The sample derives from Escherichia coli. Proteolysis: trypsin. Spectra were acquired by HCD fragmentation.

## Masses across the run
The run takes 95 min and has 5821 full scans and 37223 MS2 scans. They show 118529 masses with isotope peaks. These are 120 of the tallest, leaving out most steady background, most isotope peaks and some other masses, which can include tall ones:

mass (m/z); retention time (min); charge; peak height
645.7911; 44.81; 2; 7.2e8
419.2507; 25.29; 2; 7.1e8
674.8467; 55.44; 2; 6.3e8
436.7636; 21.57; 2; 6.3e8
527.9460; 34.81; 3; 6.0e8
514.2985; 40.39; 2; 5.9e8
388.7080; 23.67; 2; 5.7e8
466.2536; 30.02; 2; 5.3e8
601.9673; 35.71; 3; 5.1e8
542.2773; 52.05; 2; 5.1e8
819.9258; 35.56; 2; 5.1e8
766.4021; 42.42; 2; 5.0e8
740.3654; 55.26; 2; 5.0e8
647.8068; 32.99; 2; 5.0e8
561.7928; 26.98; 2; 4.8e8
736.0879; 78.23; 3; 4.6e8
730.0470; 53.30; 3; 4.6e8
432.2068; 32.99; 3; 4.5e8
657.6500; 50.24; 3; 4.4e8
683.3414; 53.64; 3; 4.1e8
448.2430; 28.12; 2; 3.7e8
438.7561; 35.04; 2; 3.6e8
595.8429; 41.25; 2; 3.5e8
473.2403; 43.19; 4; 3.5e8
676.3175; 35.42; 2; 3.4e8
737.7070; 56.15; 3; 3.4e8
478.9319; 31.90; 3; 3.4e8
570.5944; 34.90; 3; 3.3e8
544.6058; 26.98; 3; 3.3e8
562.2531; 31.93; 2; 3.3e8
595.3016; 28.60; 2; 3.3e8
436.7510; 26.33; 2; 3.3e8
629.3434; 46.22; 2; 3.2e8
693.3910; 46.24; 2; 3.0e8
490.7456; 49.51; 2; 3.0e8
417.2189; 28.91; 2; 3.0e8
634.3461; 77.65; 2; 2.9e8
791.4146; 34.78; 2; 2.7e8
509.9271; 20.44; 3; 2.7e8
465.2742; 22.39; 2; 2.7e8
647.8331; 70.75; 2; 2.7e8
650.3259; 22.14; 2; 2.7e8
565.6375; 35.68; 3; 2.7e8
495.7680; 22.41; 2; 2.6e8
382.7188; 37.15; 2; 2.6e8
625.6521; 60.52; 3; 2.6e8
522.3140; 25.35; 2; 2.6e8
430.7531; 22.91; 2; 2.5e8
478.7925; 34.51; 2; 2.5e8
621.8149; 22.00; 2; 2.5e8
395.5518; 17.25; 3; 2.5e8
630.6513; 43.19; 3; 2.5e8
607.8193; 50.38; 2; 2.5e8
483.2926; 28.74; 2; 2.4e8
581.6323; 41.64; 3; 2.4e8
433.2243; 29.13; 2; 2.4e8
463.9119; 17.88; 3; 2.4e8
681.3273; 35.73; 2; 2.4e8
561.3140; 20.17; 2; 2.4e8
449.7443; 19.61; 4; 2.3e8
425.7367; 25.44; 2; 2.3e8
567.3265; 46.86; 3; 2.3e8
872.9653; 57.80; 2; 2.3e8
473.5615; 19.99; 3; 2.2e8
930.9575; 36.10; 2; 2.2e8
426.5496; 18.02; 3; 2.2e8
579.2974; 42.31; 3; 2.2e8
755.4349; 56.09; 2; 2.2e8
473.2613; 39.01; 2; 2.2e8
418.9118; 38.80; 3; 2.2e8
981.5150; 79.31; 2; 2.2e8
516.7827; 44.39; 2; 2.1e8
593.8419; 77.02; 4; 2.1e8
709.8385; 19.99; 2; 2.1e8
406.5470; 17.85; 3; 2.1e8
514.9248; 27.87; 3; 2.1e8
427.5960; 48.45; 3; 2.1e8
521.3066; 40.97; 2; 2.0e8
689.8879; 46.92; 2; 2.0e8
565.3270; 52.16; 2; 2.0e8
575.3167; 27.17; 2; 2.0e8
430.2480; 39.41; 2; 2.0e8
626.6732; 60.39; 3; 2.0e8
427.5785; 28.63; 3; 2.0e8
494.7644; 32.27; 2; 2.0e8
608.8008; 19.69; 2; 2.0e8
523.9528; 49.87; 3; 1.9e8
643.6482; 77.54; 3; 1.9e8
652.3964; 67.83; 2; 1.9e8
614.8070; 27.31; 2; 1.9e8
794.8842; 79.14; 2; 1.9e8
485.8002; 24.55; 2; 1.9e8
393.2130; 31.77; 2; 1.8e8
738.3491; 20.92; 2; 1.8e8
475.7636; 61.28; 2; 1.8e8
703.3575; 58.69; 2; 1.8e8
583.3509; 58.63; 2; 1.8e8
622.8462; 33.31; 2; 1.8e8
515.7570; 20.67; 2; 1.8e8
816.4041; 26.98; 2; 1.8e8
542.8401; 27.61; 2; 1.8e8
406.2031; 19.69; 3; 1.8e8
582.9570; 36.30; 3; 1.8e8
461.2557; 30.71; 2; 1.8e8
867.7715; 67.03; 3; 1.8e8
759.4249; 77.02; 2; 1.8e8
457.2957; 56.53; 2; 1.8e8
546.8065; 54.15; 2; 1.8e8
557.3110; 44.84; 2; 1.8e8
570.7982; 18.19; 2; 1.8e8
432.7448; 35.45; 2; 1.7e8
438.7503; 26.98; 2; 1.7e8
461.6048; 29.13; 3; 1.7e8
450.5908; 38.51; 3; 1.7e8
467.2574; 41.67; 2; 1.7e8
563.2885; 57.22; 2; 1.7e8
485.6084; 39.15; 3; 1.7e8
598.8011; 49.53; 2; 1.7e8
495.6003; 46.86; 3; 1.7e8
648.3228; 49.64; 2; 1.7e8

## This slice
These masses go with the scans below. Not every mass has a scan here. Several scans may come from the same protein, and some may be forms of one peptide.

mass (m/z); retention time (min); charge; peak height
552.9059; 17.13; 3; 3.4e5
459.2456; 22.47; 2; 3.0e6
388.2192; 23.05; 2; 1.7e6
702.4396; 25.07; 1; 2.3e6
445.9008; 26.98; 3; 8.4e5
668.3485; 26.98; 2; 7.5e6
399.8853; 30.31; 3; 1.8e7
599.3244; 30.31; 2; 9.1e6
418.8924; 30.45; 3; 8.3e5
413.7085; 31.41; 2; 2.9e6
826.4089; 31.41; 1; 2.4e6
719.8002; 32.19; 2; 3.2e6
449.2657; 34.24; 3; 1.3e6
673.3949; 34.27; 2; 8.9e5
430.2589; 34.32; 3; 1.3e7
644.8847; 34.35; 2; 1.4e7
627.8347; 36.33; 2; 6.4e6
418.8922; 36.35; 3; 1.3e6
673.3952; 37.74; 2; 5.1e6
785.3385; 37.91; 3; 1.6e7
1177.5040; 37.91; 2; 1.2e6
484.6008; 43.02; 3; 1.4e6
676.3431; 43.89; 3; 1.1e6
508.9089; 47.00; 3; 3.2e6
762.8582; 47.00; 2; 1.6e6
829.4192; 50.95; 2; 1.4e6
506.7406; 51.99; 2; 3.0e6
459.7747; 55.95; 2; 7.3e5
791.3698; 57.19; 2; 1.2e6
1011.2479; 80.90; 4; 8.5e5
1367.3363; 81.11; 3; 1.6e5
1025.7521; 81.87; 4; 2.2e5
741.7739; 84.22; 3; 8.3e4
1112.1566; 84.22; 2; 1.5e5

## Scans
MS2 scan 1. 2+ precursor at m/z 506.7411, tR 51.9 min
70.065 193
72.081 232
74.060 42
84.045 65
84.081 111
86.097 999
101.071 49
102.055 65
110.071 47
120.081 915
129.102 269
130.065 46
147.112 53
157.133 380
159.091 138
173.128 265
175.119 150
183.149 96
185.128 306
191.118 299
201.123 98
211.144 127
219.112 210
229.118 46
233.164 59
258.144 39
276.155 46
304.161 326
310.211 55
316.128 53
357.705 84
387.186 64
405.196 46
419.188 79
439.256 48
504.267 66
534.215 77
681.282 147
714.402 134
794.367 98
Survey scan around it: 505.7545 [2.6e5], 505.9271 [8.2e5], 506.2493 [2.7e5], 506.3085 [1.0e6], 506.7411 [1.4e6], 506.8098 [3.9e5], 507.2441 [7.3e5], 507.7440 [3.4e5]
Marked peaks: y1 +R = 175.12; y2 +E = 304.16; y3 +D = 419.19; y4 +D = 534.22; y5 +F = 681.28; y6 +L = 794.37; b2 +FA = 219.11; a2 = 191.12; int(AL-CO) = 157.13; int(AL) = 185.13; immonium E-H2O = 84.05; immonium L/I = 86.10; immonium E = 102.06; immonium F = 120.08
Candidate peptides:
1. FALFDDER [99%]

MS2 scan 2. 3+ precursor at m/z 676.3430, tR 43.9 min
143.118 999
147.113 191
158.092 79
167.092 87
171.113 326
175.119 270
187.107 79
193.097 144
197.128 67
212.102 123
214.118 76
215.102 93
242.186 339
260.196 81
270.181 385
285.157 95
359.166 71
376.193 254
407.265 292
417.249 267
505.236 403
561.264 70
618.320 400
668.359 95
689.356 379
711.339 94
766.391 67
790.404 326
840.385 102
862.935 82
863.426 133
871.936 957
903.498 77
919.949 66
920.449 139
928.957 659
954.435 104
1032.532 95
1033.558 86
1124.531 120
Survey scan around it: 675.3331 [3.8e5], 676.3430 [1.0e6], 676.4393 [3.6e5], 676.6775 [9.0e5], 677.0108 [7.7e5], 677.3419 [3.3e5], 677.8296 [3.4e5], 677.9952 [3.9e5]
Marked peaks: y1 +R = 175.12; y3 +SN = 376.19; y4 +E = 505.24; y5 +I = 618.32; y6 +A = 689.36; y7 +T = 790.40; y9 +EL = 1032.53; y13²⁺ = 766.39; y15²⁺ +PN = 871.94; y16²⁺ +N = 928.96; b2 +AV = 171.11; b3 +N = 285.16; b10 = 1124.53; y1-NH3 = 158.09; y3-NH3 = 359.17; y15-H2O²⁺ = 862.94; y16-H2O²⁺ = 919.95; y16-NH3²⁺ = 920.45; a2 = 143.12; int(NP) = 212.10; int(VN) = 214.12; int(PNIRDD) = 711.34
Candidate peptides:
1. AVNPNIRDDELTAIESNR [99%]

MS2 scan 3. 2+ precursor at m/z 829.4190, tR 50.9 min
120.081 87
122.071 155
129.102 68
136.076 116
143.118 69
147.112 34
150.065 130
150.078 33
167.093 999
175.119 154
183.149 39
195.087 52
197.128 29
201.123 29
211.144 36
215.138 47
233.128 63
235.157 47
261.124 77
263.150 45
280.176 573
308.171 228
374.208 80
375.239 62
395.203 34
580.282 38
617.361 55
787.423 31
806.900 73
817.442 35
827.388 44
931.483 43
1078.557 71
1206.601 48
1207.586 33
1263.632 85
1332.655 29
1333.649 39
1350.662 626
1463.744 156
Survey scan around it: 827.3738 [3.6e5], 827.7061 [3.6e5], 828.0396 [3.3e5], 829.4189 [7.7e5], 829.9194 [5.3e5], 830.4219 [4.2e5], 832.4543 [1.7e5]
Marked peaks: y1 +R = 175.12; y5 = 617.36; y7 +AE = 817.44; y8 +N = 931.48; y9 +F = 1078.56; y10 +Q = 1206.60; y11 +G = 1263.63; y12 +S = 1350.66; y13 +I = 1463.74; b2 +H(cam)I = 308.17; b3 +S = 395.20; b5 +GQ = 580.28; y12-H2O = 1332.66; a1 = 167.09; a2 = 280.18; int(IS) = 201.12; immonium F = 120.08; y12-H2O 13C = 1333.65
Candidate peptides:
1. H(cam)ISGQFNAELESIR [50%]
2. (cam)-HISGQFNAELESIR [40%]
Same sequence; the site is what is uncertain.

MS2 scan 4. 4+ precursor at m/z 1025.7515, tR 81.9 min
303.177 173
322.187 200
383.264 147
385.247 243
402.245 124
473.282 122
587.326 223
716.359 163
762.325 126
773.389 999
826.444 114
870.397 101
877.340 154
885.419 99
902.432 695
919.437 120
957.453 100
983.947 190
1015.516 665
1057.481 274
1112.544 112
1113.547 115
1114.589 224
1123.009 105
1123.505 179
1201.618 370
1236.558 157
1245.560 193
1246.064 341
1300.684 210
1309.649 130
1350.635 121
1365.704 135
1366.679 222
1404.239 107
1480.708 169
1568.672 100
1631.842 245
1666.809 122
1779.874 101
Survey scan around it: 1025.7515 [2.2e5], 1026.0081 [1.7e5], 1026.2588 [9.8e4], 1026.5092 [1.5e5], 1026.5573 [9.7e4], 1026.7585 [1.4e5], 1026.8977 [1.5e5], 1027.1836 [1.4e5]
Marked peaks: y2 +QR = 303.18; y3 +V = 402.25; y4 +A = 473.28; y5 +N = 587.33; y7 +GE = 773.39; y8 +E = 902.43; y9 +L = 1015.52; y10 +V = 1114.59; y11 +S = 1201.62; y12 +V = 1300.68; b8 = 877.34; b19²⁺ = 1123.51; int(VVSV) = 385.25
Candidate peptides:
1. GFYAEHDGK(cm)PFFDGLVEFMTSGPIVVSVLEGENAVQR [30%]

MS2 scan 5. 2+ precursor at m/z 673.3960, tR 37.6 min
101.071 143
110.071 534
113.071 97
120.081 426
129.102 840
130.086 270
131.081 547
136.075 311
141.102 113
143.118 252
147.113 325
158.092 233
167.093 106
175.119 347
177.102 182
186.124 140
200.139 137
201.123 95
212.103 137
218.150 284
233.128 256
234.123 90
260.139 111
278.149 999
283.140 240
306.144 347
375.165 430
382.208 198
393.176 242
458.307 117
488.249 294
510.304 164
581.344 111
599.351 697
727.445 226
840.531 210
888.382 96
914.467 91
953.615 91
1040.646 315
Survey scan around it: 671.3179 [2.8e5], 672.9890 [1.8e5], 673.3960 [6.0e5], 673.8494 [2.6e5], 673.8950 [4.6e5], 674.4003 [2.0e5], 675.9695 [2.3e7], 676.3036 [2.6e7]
Marked peaks: y1 +K = 147.11; y2 +A = 218.15; y6 = 599.35; y7 +K = 727.45; y8 +I = 840.53; y9 +I = 953.62; y10 +S = 1040.65; b2 +(cam)-TF = 306.14; b3 +S = 393.18; y1-H2O = 129.10; y1-NH3 = 130.09; y2-H2O = 200.14; y2-NH3 = 201.12; b3-H2O = 375.17; b4-H2O = 488.25; a1 = 131.08; a2 = 278.15; int(PN) = 212.10; int(PNA) = 283.14; int(PNAV) = 382.21; immonium F = 120.08
Candidate peptides:
1. (cam)-TFSIIKPNAVAK [70%]

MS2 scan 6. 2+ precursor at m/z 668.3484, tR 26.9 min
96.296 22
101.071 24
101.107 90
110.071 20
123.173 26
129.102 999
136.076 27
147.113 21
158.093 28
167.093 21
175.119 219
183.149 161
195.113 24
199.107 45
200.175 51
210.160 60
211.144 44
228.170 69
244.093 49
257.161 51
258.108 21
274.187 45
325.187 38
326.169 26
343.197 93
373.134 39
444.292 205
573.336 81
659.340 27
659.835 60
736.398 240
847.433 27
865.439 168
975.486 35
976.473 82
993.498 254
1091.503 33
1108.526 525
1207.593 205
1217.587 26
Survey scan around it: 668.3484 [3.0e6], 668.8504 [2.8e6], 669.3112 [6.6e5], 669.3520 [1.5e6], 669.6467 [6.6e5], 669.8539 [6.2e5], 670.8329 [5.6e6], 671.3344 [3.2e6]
Marked peaks: y1 +R = 175.12; y2 +V = 274.19; y4 +GI = 444.29; y5 +E = 573.34; y6 +Y = 736.40; y7 +E = 865.44; y8 +Q = 993.50; y9 +D = 1108.53; y10 +V = 1207.59; b2 +KV = 228.17; b3 +D = 343.20; y1-NH3 = 158.09; y2-NH3 = 257.16; y7-H2O = 847.43; y8-H2O = 975.49; y8-NH3 = 976.47; y9-NH3 = 1091.50; b2-H2O = 210.16; b2-NH3 = 211.14; b3-H2O = 325.19; b3-NH3 = 326.17; a1 = 101.11; a2 = 200.18; p-H2O²⁺ = 659.34; p-NH3²⁺ = 659.84; int(DQ) = 244.09; int(QE) = 258.11; int(DQE) = 373.13; immonium Q = 101.07; immonium Y = 136.08
Candidate peptides:
1. KVDQEYEGIVR [99%]

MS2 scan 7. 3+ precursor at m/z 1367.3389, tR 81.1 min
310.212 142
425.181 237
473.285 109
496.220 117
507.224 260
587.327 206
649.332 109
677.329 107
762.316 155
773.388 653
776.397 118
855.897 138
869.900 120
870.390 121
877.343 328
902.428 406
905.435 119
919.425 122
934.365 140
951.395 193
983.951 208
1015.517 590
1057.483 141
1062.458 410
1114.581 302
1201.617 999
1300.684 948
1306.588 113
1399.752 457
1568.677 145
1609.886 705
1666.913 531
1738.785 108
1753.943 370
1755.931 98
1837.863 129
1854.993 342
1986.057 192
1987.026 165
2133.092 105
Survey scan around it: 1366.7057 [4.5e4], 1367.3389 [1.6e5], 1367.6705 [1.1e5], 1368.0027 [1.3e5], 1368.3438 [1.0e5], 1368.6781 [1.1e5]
Marked peaks: y4 = 473.29; y5 +N = 587.33; y7 +GE = 773.39; y8 +E = 902.43; y9 +L = 1015.52; y10 +V = 1114.58; y11 +S = 1201.62; y12 +V = 1300.68; y13 +V = 1399.75; y15 +PI = 1609.89; y16 +G = 1666.91; y17 +S = 1753.94; y18 +T = 1854.99; y19 +M = 1986.06; y20 +F = 2133.09; b8 = 877.34; b15²⁺ = 870.39; int(PIV) = 310.21; int(PFFD) = 507.22; int(PFFDGL) = 677.33
Candidate peptides:
1. GFYAEHDGK(cm)PFFDGLVEFMTSGPIVVSVLEGENAVQR [30%]

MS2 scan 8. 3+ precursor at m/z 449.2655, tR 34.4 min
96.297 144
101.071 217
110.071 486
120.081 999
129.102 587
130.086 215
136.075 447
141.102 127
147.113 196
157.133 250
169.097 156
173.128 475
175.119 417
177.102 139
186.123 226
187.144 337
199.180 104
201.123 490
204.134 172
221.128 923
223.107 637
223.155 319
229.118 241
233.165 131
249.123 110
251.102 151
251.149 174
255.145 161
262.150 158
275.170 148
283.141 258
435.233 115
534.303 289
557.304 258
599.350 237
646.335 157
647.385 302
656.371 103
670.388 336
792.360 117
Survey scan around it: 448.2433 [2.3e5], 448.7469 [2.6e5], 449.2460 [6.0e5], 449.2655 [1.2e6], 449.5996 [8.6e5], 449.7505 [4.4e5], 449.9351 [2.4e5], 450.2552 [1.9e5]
Marked peaks: y1 +K = 147.11; y6 = 599.35; b2 +TF = 249.12; y1-H2O = 129.10; y1-NH3 = 130.09; y2-NH3 = 201.12; a2 = 221.13; int(PNA) = 283.14; immonium F = 120.08
Candidate peptides:
1. TFSIIK(cam)PNAVAK [25%]
2. (cam)-TFSIIKPNAVAK [10%]
Same sequence; the site is what is uncertain.

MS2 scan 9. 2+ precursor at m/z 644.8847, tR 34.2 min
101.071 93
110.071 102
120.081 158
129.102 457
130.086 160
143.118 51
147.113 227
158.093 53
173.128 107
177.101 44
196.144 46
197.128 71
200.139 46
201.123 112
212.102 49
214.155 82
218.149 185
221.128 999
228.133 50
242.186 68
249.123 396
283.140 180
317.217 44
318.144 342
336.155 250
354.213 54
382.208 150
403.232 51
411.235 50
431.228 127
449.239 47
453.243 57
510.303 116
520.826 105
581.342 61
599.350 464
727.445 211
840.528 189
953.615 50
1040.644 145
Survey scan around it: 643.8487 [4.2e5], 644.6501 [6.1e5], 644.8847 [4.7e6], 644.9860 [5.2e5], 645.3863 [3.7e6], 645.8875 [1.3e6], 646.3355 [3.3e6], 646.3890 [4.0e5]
Marked peaks: y1 +K = 147.11; y2 +A = 218.15; y3 +V = 317.22; y6 +PNA = 599.35; y7 +K = 727.45; y8 +I = 840.53; y9 +I = 953.62; y10 +S = 1040.64; y10²⁺ = 520.83; b2 +TF = 249.12; b3 +S = 336.16; b4 +I = 449.24; y1-H2O = 129.10; y1-NH3 = 130.09; y2-H2O = 200.14; y2-NH3 = 201.12; b3-H2O = 318.14; b4-H2O = 431.23; a2 = 221.13; int(PN) = 212.10; int(IK) = 242.19; int(PNA) = 283.14; int(PNAV) = 382.21; int(KPNA) = 411.24; int(PNAVA) = 453.24; immonium F = 120.08
Candidate peptides:
1. TFSIIKPNAVAK [99%]

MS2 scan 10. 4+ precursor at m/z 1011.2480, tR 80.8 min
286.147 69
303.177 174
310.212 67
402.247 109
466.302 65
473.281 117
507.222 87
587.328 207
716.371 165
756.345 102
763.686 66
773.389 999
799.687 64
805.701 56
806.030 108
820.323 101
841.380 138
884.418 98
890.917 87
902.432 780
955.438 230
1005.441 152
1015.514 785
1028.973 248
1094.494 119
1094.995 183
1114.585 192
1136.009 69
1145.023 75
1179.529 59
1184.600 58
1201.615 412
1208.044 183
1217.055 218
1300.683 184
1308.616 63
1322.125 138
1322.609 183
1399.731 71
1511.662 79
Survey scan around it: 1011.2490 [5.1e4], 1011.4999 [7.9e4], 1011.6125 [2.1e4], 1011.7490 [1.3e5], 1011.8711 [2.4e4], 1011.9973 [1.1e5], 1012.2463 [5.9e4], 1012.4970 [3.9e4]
Marked peaks: y2 +QR = 303.18; y3 +V = 402.25; y4 +A = 473.28; y5 +N = 587.33; y6 +E = 716.37; y7 +G = 773.39; y8 +E = 902.43; y9 +L = 1015.51; y10 +V = 1114.59; y11 +S = 1201.62; y12 +V = 1300.68; b7 = 820.32; b9 +GK = 1005.44; b13 = 1511.66; b15²⁺ +GL = 841.38; b16²⁺ +V = 890.92; b17²⁺ +E = 955.44; b18²⁺ +F = 1028.97; b19²⁺ +M = 1094.49; b20²⁺ +T = 1145.02; b20³⁺ = 763.69; b22²⁺ +SG = 1217.06; b24²⁺ +PI = 1322.13; y2-NH3 = 286.15; y8-H2O = 884.42; y11-NH3 = 1184.60; b20-H2O²⁺ = 1136.01; b21-H2O²⁺ = 1179.53; b22-H2O²⁺ = 1208.04; int(PIV) = 310.21; int(PFFD) = 507.22; b19²⁺ 13C = 1095.00
Candidate peptides:
1. GFYAEHDGKPFFDGLVEFMTSGPIVVSVLEGENAVQR [99%]

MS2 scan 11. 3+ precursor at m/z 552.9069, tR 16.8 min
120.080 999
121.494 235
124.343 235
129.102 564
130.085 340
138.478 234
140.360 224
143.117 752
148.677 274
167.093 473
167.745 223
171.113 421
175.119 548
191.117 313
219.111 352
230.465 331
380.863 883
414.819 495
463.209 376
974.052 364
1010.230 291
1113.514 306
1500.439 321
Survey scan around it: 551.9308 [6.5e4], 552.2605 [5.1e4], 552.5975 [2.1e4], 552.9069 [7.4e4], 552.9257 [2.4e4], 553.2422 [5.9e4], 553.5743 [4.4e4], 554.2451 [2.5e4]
Marked peaks: no ion series assigned
Candidate peptides: unassigned

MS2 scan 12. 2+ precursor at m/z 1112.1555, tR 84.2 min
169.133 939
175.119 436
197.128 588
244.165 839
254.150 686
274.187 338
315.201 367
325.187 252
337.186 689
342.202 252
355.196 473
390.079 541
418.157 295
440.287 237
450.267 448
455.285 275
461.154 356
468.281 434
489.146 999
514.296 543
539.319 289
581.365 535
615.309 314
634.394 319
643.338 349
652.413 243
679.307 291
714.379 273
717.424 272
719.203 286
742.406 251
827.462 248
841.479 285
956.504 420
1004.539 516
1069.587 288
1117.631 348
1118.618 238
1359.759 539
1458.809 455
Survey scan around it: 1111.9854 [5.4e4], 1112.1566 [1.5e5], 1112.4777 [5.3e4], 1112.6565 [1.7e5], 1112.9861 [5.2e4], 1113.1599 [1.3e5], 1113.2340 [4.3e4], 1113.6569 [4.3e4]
Marked peaks: y2 +PK = 244.17; y3 +A = 315.20; y5 +AQ = 514.30; y6 +E = 643.34; y7 +V = 742.41; y8 +V = 841.48; y9 +Y = 1004.54; y10 +I = 1117.63; y12 +EL = 1359.76; y13 +V = 1458.81; b6 = 539.32; b7 +L = 652.41; b7-H2O = 634.39; int(PVG) = 254.15; int(LVE) = 342.20; int(PVGT) = 355.20; int(LLVE) = 455.29; int(PVGTL) = 468.28; int(PVGTLL) = 581.37
Candidate peptides:
1. ALPVGTLLVELIYVVEAQAPK [99%]

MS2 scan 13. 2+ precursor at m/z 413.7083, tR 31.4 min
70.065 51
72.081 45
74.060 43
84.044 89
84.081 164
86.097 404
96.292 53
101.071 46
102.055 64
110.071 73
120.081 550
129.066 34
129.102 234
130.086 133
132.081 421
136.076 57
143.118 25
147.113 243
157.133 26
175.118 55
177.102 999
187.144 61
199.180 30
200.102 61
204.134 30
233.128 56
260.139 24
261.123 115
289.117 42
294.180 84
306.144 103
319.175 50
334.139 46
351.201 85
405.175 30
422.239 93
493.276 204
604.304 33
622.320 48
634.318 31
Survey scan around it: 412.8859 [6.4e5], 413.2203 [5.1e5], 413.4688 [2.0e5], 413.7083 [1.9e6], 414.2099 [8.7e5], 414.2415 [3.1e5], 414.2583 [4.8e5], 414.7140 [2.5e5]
Marked peaks: y1 +K = 147.11; y2 +F = 294.18; y3 +G = 351.20; y4 +A = 422.24; y5 +A = 493.28; y6 +E = 622.32; b2 +(cam)-FE = 334.14; b3 +A = 405.18; y1-H2O = 129.10; y1-NH3 = 130.09; y6-H2O = 604.30; a1 = 177.10; a2 = 306.14; int(AG-CO) = 101.07; int(AG) = 129.07; int(AAG) = 200.10; immonium E-H2O = 84.04; immonium K-NH3 = 84.08; immonium E = 102.06; immonium F = 120.08
Candidate peptides:
1. (cam)-FEAAGFK [85%]

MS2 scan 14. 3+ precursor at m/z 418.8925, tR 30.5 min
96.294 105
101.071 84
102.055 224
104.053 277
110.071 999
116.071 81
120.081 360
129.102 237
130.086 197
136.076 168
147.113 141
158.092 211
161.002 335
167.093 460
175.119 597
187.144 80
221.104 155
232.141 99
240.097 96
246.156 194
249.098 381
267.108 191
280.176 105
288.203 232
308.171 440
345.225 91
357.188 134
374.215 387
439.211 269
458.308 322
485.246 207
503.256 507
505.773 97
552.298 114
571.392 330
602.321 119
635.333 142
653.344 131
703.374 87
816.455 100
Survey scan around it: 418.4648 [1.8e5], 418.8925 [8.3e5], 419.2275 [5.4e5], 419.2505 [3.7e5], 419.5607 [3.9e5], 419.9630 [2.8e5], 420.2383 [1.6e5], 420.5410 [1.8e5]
Marked peaks: y1 +R = 175.12; y2 +A = 246.16; y3 +Q = 374.22; y4 +E = 503.26; y5 +V = 602.32; y6 +T = 703.37; y7 +L = 816.46; y8²⁺ +H(cam) = 505.77; b3 +MLH(cam) = 439.21; b4 +L = 552.30; b5 +T = 653.34; y1-NH3 = 158.09; y3-NH3 = 357.19; y4-H2O = 485.25; b5-H2O = 635.33; int(LH(cam)-CO) = 280.18; int(LH(cam)) = 308.17; immonium Q = 101.07; immonium E = 102.06; immonium M = 104.05; immonium H = 110.07
Candidate peptides:
1. MLH(cam)LTVEQAR [75%]
2. (cam)-MLHLTVEQAR [15%]
Same sequence; the site is what is uncertain.

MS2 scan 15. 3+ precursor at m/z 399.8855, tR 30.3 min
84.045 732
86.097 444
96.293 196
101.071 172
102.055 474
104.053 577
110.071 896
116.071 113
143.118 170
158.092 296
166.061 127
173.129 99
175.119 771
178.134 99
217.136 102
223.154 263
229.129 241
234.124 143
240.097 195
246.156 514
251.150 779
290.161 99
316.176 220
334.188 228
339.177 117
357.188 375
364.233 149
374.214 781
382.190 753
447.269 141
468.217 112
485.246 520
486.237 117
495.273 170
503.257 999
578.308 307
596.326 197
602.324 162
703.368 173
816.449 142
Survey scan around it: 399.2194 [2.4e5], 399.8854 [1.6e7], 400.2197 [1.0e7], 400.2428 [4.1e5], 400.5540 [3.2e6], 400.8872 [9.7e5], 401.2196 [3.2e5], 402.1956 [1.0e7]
Marked peaks: y1 +R = 175.12; y2 +A = 246.16; y3 +Q = 374.21; y4 +E = 503.26; y5 +V = 602.32; y6 +T = 703.37; y7 +L = 816.45; b3 +MLH = 382.19; b4 +L = 495.27; b5 +T = 596.33; y1-NH3 = 158.09; y2-NH3 = 229.13; y3-NH3 = 357.19; y4-H2O = 485.25; b5-H2O = 578.31; a2 = 217.14; int(LH-CO) = 223.15; int(LH) = 251.15; int(LHL) = 364.23; immonium E-H2O = 84.05; immonium L/I = 86.10; immonium Q = 101.07; immonium E = 102.06; immonium M = 104.05; immonium H = 110.07
Candidate peptides:
1. MLHLTVEQAR [99%]

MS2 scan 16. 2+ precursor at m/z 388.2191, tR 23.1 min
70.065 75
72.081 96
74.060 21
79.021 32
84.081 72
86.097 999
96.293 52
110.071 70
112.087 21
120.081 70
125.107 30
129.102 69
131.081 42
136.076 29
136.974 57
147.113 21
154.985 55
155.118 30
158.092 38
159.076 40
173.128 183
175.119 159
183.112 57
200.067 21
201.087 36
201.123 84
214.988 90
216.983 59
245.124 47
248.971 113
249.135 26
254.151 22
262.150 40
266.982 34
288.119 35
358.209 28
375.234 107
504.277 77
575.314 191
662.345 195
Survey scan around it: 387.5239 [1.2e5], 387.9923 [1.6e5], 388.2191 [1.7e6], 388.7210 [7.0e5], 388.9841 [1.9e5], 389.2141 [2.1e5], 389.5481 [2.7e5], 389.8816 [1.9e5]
Marked peaks: y1 +R = 175.12; y2 +S = 262.15; y3 +L = 375.23; y4 +E = 504.28; y5 +A = 575.31; y6 +S = 662.35; b2 +LS = 201.12; y1-NH3 = 158.09; y2-NH3 = 245.12; y3-NH3 = 358.21; b2-H2O = 183.11; b3-H2O = 254.15; a2 = 173.13; int(SA-CO) = 131.08; int(SA) = 159.08; int(AE) = 201.09; int(SAE) = 288.12; immonium L/I = 86.10; immonium R-NH3 = 112.09
Candidate peptides:
1. LSAELSR [99%]

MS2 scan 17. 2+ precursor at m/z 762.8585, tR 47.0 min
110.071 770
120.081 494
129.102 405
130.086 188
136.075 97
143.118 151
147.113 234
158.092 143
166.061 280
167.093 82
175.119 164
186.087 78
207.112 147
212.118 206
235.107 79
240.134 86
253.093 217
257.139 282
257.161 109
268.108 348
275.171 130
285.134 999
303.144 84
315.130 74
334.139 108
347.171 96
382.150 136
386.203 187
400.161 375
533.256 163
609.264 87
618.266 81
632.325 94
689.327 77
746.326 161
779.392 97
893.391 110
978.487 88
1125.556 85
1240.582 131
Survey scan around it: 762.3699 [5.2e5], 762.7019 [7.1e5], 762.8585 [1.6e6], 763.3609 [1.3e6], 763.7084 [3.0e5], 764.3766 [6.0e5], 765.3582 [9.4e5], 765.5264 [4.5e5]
Marked peaks: y1 +K = 147.11; y2 +Q = 275.17; y4 +EE = 533.26; y5 +V = 632.33; y6 +F = 779.39; y8 +AQ = 978.49; y9 +F = 1125.56; y10 +D = 1240.58; y11²⁺ +H = 689.33; b2 +FH = 285.13; b3 +D = 400.16; b5 +FA = 618.27; b6 +Q = 746.33; b7 +F = 893.39; y1-H2O = 129.10; y1-NH3 = 130.09; y2-H2O = 257.16; y3-H2O = 386.20; b3-H2O = 382.15; a2 = 257.14; int(HD) = 253.09; int(DFA) = 334.14; int(FAQ) = 347.17; immonium H = 110.07; immonium F = 120.08
Candidate peptides:
1. FHDFAQFVEEQK [99%]

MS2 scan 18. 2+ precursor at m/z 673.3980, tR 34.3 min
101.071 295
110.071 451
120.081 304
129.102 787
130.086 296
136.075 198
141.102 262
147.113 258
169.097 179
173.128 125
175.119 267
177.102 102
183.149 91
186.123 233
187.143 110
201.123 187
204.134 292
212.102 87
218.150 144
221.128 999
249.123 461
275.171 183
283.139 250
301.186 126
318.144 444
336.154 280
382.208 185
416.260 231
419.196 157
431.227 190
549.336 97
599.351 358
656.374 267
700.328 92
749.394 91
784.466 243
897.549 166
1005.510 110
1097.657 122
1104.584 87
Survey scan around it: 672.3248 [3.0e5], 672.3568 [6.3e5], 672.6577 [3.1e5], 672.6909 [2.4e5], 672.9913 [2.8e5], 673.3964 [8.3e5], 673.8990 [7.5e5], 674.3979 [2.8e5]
Relative to scan 9, this peptide measures about 57.03 Da heavier. Recurring here: that scan's b2, b3, y1, y2 and y6. Shifted by that mass, divided by the ion's charge: that scan's y7 to 784.47, y8 to 897.55, y10 to 1097.66, y10²⁺ to 549.34.
Marked peaks: y1 +K = 147.11; y2 +A = 218.15; y6 = 599.35; y7 +K(cam) = 784.47; y8 +I = 897.55; y10 +SI = 1097.66; y10²⁺ = 549.34; b2 +TF = 249.12; b3 +S = 336.15; y1-H2O = 129.10; y1-NH3 = 130.09; y2-NH3 = 201.12; b3-H2O = 318.14; b4-H2O = 431.23; a2 = 221.13; int(PN) = 212.10; int(PNA) = 283.14; int(PNAV) = 382.21; immonium F = 120.08
Candidate peptides:
1. TFSIIK(cam)PNAVAK [75%]

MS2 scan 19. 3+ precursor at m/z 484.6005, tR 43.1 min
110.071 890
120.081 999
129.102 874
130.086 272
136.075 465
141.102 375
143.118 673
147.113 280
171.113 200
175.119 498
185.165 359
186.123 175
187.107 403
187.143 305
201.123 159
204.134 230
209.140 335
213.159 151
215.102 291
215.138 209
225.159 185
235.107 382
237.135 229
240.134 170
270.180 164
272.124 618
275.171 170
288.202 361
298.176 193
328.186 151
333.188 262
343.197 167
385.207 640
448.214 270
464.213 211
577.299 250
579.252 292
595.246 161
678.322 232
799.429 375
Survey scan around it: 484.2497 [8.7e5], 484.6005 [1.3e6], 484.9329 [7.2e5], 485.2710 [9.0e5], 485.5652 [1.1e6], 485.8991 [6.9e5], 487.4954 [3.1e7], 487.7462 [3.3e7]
Marked peaks: y1 +K = 147.11; y2 +G = 204.13; y3 +A = 275.17; b2 +HV = 237.14; b6 = 595.25; y1-H2O = 129.10; y1-NH3 = 130.09; y2-H2O = 186.12; y2-NH3 = 187.11; a2 = 209.14; immonium H = 110.07
Candidate peptides:
1. HVGGDELDKLLAGK [90%]

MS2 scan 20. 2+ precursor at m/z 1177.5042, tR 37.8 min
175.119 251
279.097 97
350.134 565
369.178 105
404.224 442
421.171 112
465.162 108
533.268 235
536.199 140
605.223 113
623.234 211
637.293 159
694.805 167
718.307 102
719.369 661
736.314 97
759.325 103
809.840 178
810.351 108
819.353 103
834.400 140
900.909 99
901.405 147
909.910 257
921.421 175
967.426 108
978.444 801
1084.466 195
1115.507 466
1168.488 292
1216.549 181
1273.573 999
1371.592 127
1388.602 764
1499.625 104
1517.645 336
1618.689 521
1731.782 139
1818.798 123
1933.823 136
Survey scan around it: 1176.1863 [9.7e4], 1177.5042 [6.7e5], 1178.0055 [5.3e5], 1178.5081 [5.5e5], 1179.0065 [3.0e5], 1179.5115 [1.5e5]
Marked peaks: y1 +R = 175.12; y4 +SAA = 404.22; y5 +E = 533.27; y7 +SV = 719.37; y8 +D = 834.40; y9 +S = 921.42; y10 +G = 978.44; y11 +H = 1115.51; y12 +T = 1216.55; y13 +G = 1273.57; y13²⁺ = 637.29; y14 +N(deam) = 1388.60; y14²⁺ = 694.81; y15 +E = 1517.65; y15²⁺ = 759.33; y16 +T = 1618.69; y16²⁺ = 809.84; y17 +L = 1731.78; y18 +S = 1818.80; y18²⁺ = 909.91; y19 +D = 1933.82; y19²⁺ = 967.43; y21²⁺ +YA = 1084.47; b3 +ADY = 350.13; b4 +A = 421.17; b5 +D = 536.20; b6 +S = 623.23; b7 +L = 736.31; y14-NH3 = 1371.59; y15-H2O = 1499.63; y18-H2O²⁺ = 900.91; y18-NH3²⁺ = 901.41; b6-H2O = 605.22; b7-H2O = 718.31; b8-H2O = 819.35; p-H2O²⁺ = 1168.49; int(DY) = 279.10; int(DYAD) = 465.16
Candidate peptides:
1. ADYADSLTEN(deam)GTHGSDSVESAAR [99%]

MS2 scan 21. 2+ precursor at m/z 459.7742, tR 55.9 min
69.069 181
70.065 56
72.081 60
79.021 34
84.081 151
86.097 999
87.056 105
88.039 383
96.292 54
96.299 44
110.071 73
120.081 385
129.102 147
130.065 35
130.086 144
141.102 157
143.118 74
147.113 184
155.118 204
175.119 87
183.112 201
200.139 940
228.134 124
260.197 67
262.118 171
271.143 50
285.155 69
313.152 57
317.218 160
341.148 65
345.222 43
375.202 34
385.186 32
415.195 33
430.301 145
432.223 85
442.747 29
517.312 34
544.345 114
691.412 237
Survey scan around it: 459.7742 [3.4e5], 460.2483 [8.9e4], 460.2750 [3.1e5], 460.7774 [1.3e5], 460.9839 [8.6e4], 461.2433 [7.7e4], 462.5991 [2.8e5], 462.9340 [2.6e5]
Marked peaks: y1 +K = 147.11; y2 +I = 260.20; y3 +G = 317.22; y4 +L = 430.30; y5 +N = 544.35; y6 +F = 691.41; b2 +NI = 228.13; b3 +F = 375.20; y1-H2O = 129.10; y1-NH3 = 130.09; a1 = 87.06; a2 = 200.14; int(FN) = 262.12; int(NLG) = 285.16; int(FNLG) = 432.22; immonium K-NH3 = 84.08; immonium L/I = 86.10; immonium F = 120.08
Candidate peptides:
1. NIFNLGIK [99%]

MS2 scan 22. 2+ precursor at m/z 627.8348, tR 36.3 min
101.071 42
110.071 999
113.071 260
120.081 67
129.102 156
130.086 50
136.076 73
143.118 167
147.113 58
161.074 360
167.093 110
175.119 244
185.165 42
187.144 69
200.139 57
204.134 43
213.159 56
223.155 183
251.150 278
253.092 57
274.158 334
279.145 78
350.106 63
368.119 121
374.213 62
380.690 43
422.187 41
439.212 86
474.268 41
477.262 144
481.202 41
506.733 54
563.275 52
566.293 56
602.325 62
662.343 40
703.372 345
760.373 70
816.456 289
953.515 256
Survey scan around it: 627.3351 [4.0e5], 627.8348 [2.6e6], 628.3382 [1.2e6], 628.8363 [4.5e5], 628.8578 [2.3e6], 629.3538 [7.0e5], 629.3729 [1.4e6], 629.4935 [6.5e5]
Relative to scan 15, this peptide measures about 57.02 Da heavier. Recurring here: scan 15's y1, y3, y5, y6 and y7. Shifted by that mass: scan 15's b3 to 439.21.
Marked peaks: y1 +R = 175.12; y3 +QA = 374.21; y5 +VE = 602.33; y6 +T = 703.37; y7 +L = 816.46; y8 +H = 953.52; y8²⁺ = 477.26; b3 +(cam)-MLH = 439.21; a1 = 161.07; a2 = 274.16; int(LH-CO) = 223.16; int(LH) = 251.15; immonium Q = 101.07; immonium H = 110.07
Candidate peptides:
1. (cam)-MLHLTVEQAR [65%]

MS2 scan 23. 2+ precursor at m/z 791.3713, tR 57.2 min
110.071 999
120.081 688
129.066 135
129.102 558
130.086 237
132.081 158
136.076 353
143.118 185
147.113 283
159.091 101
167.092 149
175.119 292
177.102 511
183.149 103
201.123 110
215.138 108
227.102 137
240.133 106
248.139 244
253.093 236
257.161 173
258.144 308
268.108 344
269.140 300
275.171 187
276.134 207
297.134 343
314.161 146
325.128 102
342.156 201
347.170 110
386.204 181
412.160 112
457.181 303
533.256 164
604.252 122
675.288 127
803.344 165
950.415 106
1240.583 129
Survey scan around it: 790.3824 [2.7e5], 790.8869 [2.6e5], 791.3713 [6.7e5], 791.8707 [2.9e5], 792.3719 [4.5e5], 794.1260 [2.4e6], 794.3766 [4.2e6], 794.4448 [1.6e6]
Marked peaks: y1 +K = 147.11; y2 +Q = 275.17; y4 +EE = 533.26; y10 = 1240.58; b2 +(cam)-FH = 342.16; b3 +D = 457.18; b4 +F = 604.25; b5 +A = 675.29; b6 +Q = 803.34; b7 +F = 950.42; y1-H2O = 129.10; y1-NH3 = 130.09; y2-H2O = 257.16; y2-NH3 = 258.14; y3-H2O = 386.20; a1 = 177.10; a2 = 314.16; int(QF-CO) = 248.14; int(HD) = 253.09; int(QF) = 276.13; int(FAQ) = 347.17; immonium H = 110.07; immonium F = 120.08
Candidate peptides:
1. (cam)-FHDFAQFVEEQK [40%]
2. FH(cam)DFAQFVEEQK [30%]
Same sequence; the site is what is uncertain.

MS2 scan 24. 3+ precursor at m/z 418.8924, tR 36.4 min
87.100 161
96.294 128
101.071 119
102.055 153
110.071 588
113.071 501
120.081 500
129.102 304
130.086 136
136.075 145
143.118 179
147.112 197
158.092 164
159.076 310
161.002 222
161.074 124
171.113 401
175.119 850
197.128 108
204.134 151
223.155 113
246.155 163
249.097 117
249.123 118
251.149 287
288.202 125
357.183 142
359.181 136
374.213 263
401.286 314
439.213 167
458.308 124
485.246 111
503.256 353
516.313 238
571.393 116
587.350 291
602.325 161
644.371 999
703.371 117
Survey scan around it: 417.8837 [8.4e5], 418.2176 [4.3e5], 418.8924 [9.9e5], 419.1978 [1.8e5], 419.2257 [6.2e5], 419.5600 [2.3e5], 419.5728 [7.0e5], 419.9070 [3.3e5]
Compared with scan 15, this peptide measures about 57.02 Da heavier. The peaks in common include that scan's y1, y2, y3, y4, y5 and y6. Shifted by that mass: that scan's b3 to 439.21.
Marked peaks: y1 +R = 175.12; y2 +A = 246.16; y3 +Q = 374.21; y4 +E = 503.26; y5 +V = 602.33; y6 +T = 703.37; b3 +(cam)-MLH = 439.21; y1-NH3 = 158.09; y3-NH3 = 357.18; y4-H2O = 485.25; a1 = 161.07; immonium Q = 101.07; immonium E = 102.06; immonium H = 110.07
Candidate peptides:
1. (cam)-MLHLTVEQAR [50%]
2. MLH(cam)LTVEQAR [20%]
Same sequence; the site is what is uncertain.

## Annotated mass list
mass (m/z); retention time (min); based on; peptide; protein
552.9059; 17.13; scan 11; no label; -
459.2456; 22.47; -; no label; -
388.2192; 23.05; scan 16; LSAELSR; rapA
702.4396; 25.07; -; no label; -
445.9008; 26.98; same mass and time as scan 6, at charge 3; KVDQEYEGIVR; phoU
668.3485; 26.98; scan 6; KVDQEYEGIVR; phoU
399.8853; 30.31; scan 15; MLHLTVEQAR; ndk
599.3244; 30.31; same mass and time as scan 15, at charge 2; MLHLTVEQAR; ndk
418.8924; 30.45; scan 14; MLH(cam)LTVEQAR (site uncertain); ndk
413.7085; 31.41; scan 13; (cam)-FEAAGFK; ndk
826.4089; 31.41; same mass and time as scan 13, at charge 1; (cam)-FEAAGFK; ndk
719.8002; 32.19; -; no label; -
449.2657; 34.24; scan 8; TFSIIK(cam)PNAVAK (only a guess); ndk, if the peptide is right
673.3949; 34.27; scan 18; TFSIIK(cam)PNAVAK (uncertain); ndk, if the peptide is right
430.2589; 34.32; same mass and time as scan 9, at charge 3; TFSIIKPNAVAK; ndk
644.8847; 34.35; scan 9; TFSIIKPNAVAK; ndk
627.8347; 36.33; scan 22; (cam)-MLHLTVEQAR (uncertain); ndk, if the peptide is right
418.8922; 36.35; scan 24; (cam)-MLHLTVEQAR (uncertain); ndk, if the peptide is right
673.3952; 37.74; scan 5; (cam)-TFSIIKPNAVAK (uncertain); ndk, if the peptide is right
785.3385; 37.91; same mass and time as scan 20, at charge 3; ADYADSLTEN(deam)GTHGSDSVESAAR; ndk
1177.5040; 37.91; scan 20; ADYADSLTEN(deam)GTHGSDSVESAAR; ndk
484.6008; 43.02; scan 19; HVGGDELDKLLAGK; phoU
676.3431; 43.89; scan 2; AVNPNIRDDELTAIESNR; rapA
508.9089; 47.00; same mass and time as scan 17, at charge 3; FHDFAQFVEEQK; rapA
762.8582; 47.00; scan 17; FHDFAQFVEEQK; rapA
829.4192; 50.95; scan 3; H(cam)ISGQFNAELESIR (site uncertain); phoU
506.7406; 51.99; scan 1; FALFDDER; rapA
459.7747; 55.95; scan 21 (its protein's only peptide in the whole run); NIFNLGIK; yhhJ (rests on one peptide)
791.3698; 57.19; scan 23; (cam)-FHDFAQFVEEQK (only a guess); rapA, if the peptide is right
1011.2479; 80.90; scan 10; GFYAEHDGKPFFDGLVEFMTSGPIVVSVLEGENAVQR; ndk
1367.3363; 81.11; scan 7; GFYAEHDGK(cm)PFFDGLVEFMTSGPIVVSVLEGENAVQR (only a guess); ndk, if the peptide is right
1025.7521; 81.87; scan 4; GFYAEHDGK(cm)PFFDGLVEFMTSGPIVVSVLEGENAVQR (only a guess); ndk, if the peptide is right
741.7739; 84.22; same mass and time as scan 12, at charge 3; ALPVGTLLVELIYVVEAQAPK; rapA
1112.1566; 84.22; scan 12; ALPVGTLLVELIYVVEAQAPK; rapA

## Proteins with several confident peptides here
- Scans 1, 2, 12, 16 and 17: 5 peptides of RNA polymerase-associated protein RapA (rapA, P60241). These scans cover residues 227-234, 336-347, 808-828, 914-920 and 926-943 of its 968 residues. Scan 23 may belong here too.
- Scans 3, 6 and 19: 3 peptides of Phosphate-specific transport system accessory protein PhoU (phoU, P0A9K7). These scans cover residues 9-22, 163-173 and 224-237 of its 241 residues.
- Scans 9, 10, 13, 14, 15 and 20: 5 peptides of Nucleoside diphosphate kinase (ndk, P0A764). These scans cover residues 6-17, 27-33, 39-85 and 105-127 of its 143 residues. Scans 4, 5, 7, 8, 18, 22 and 24 may belong here too.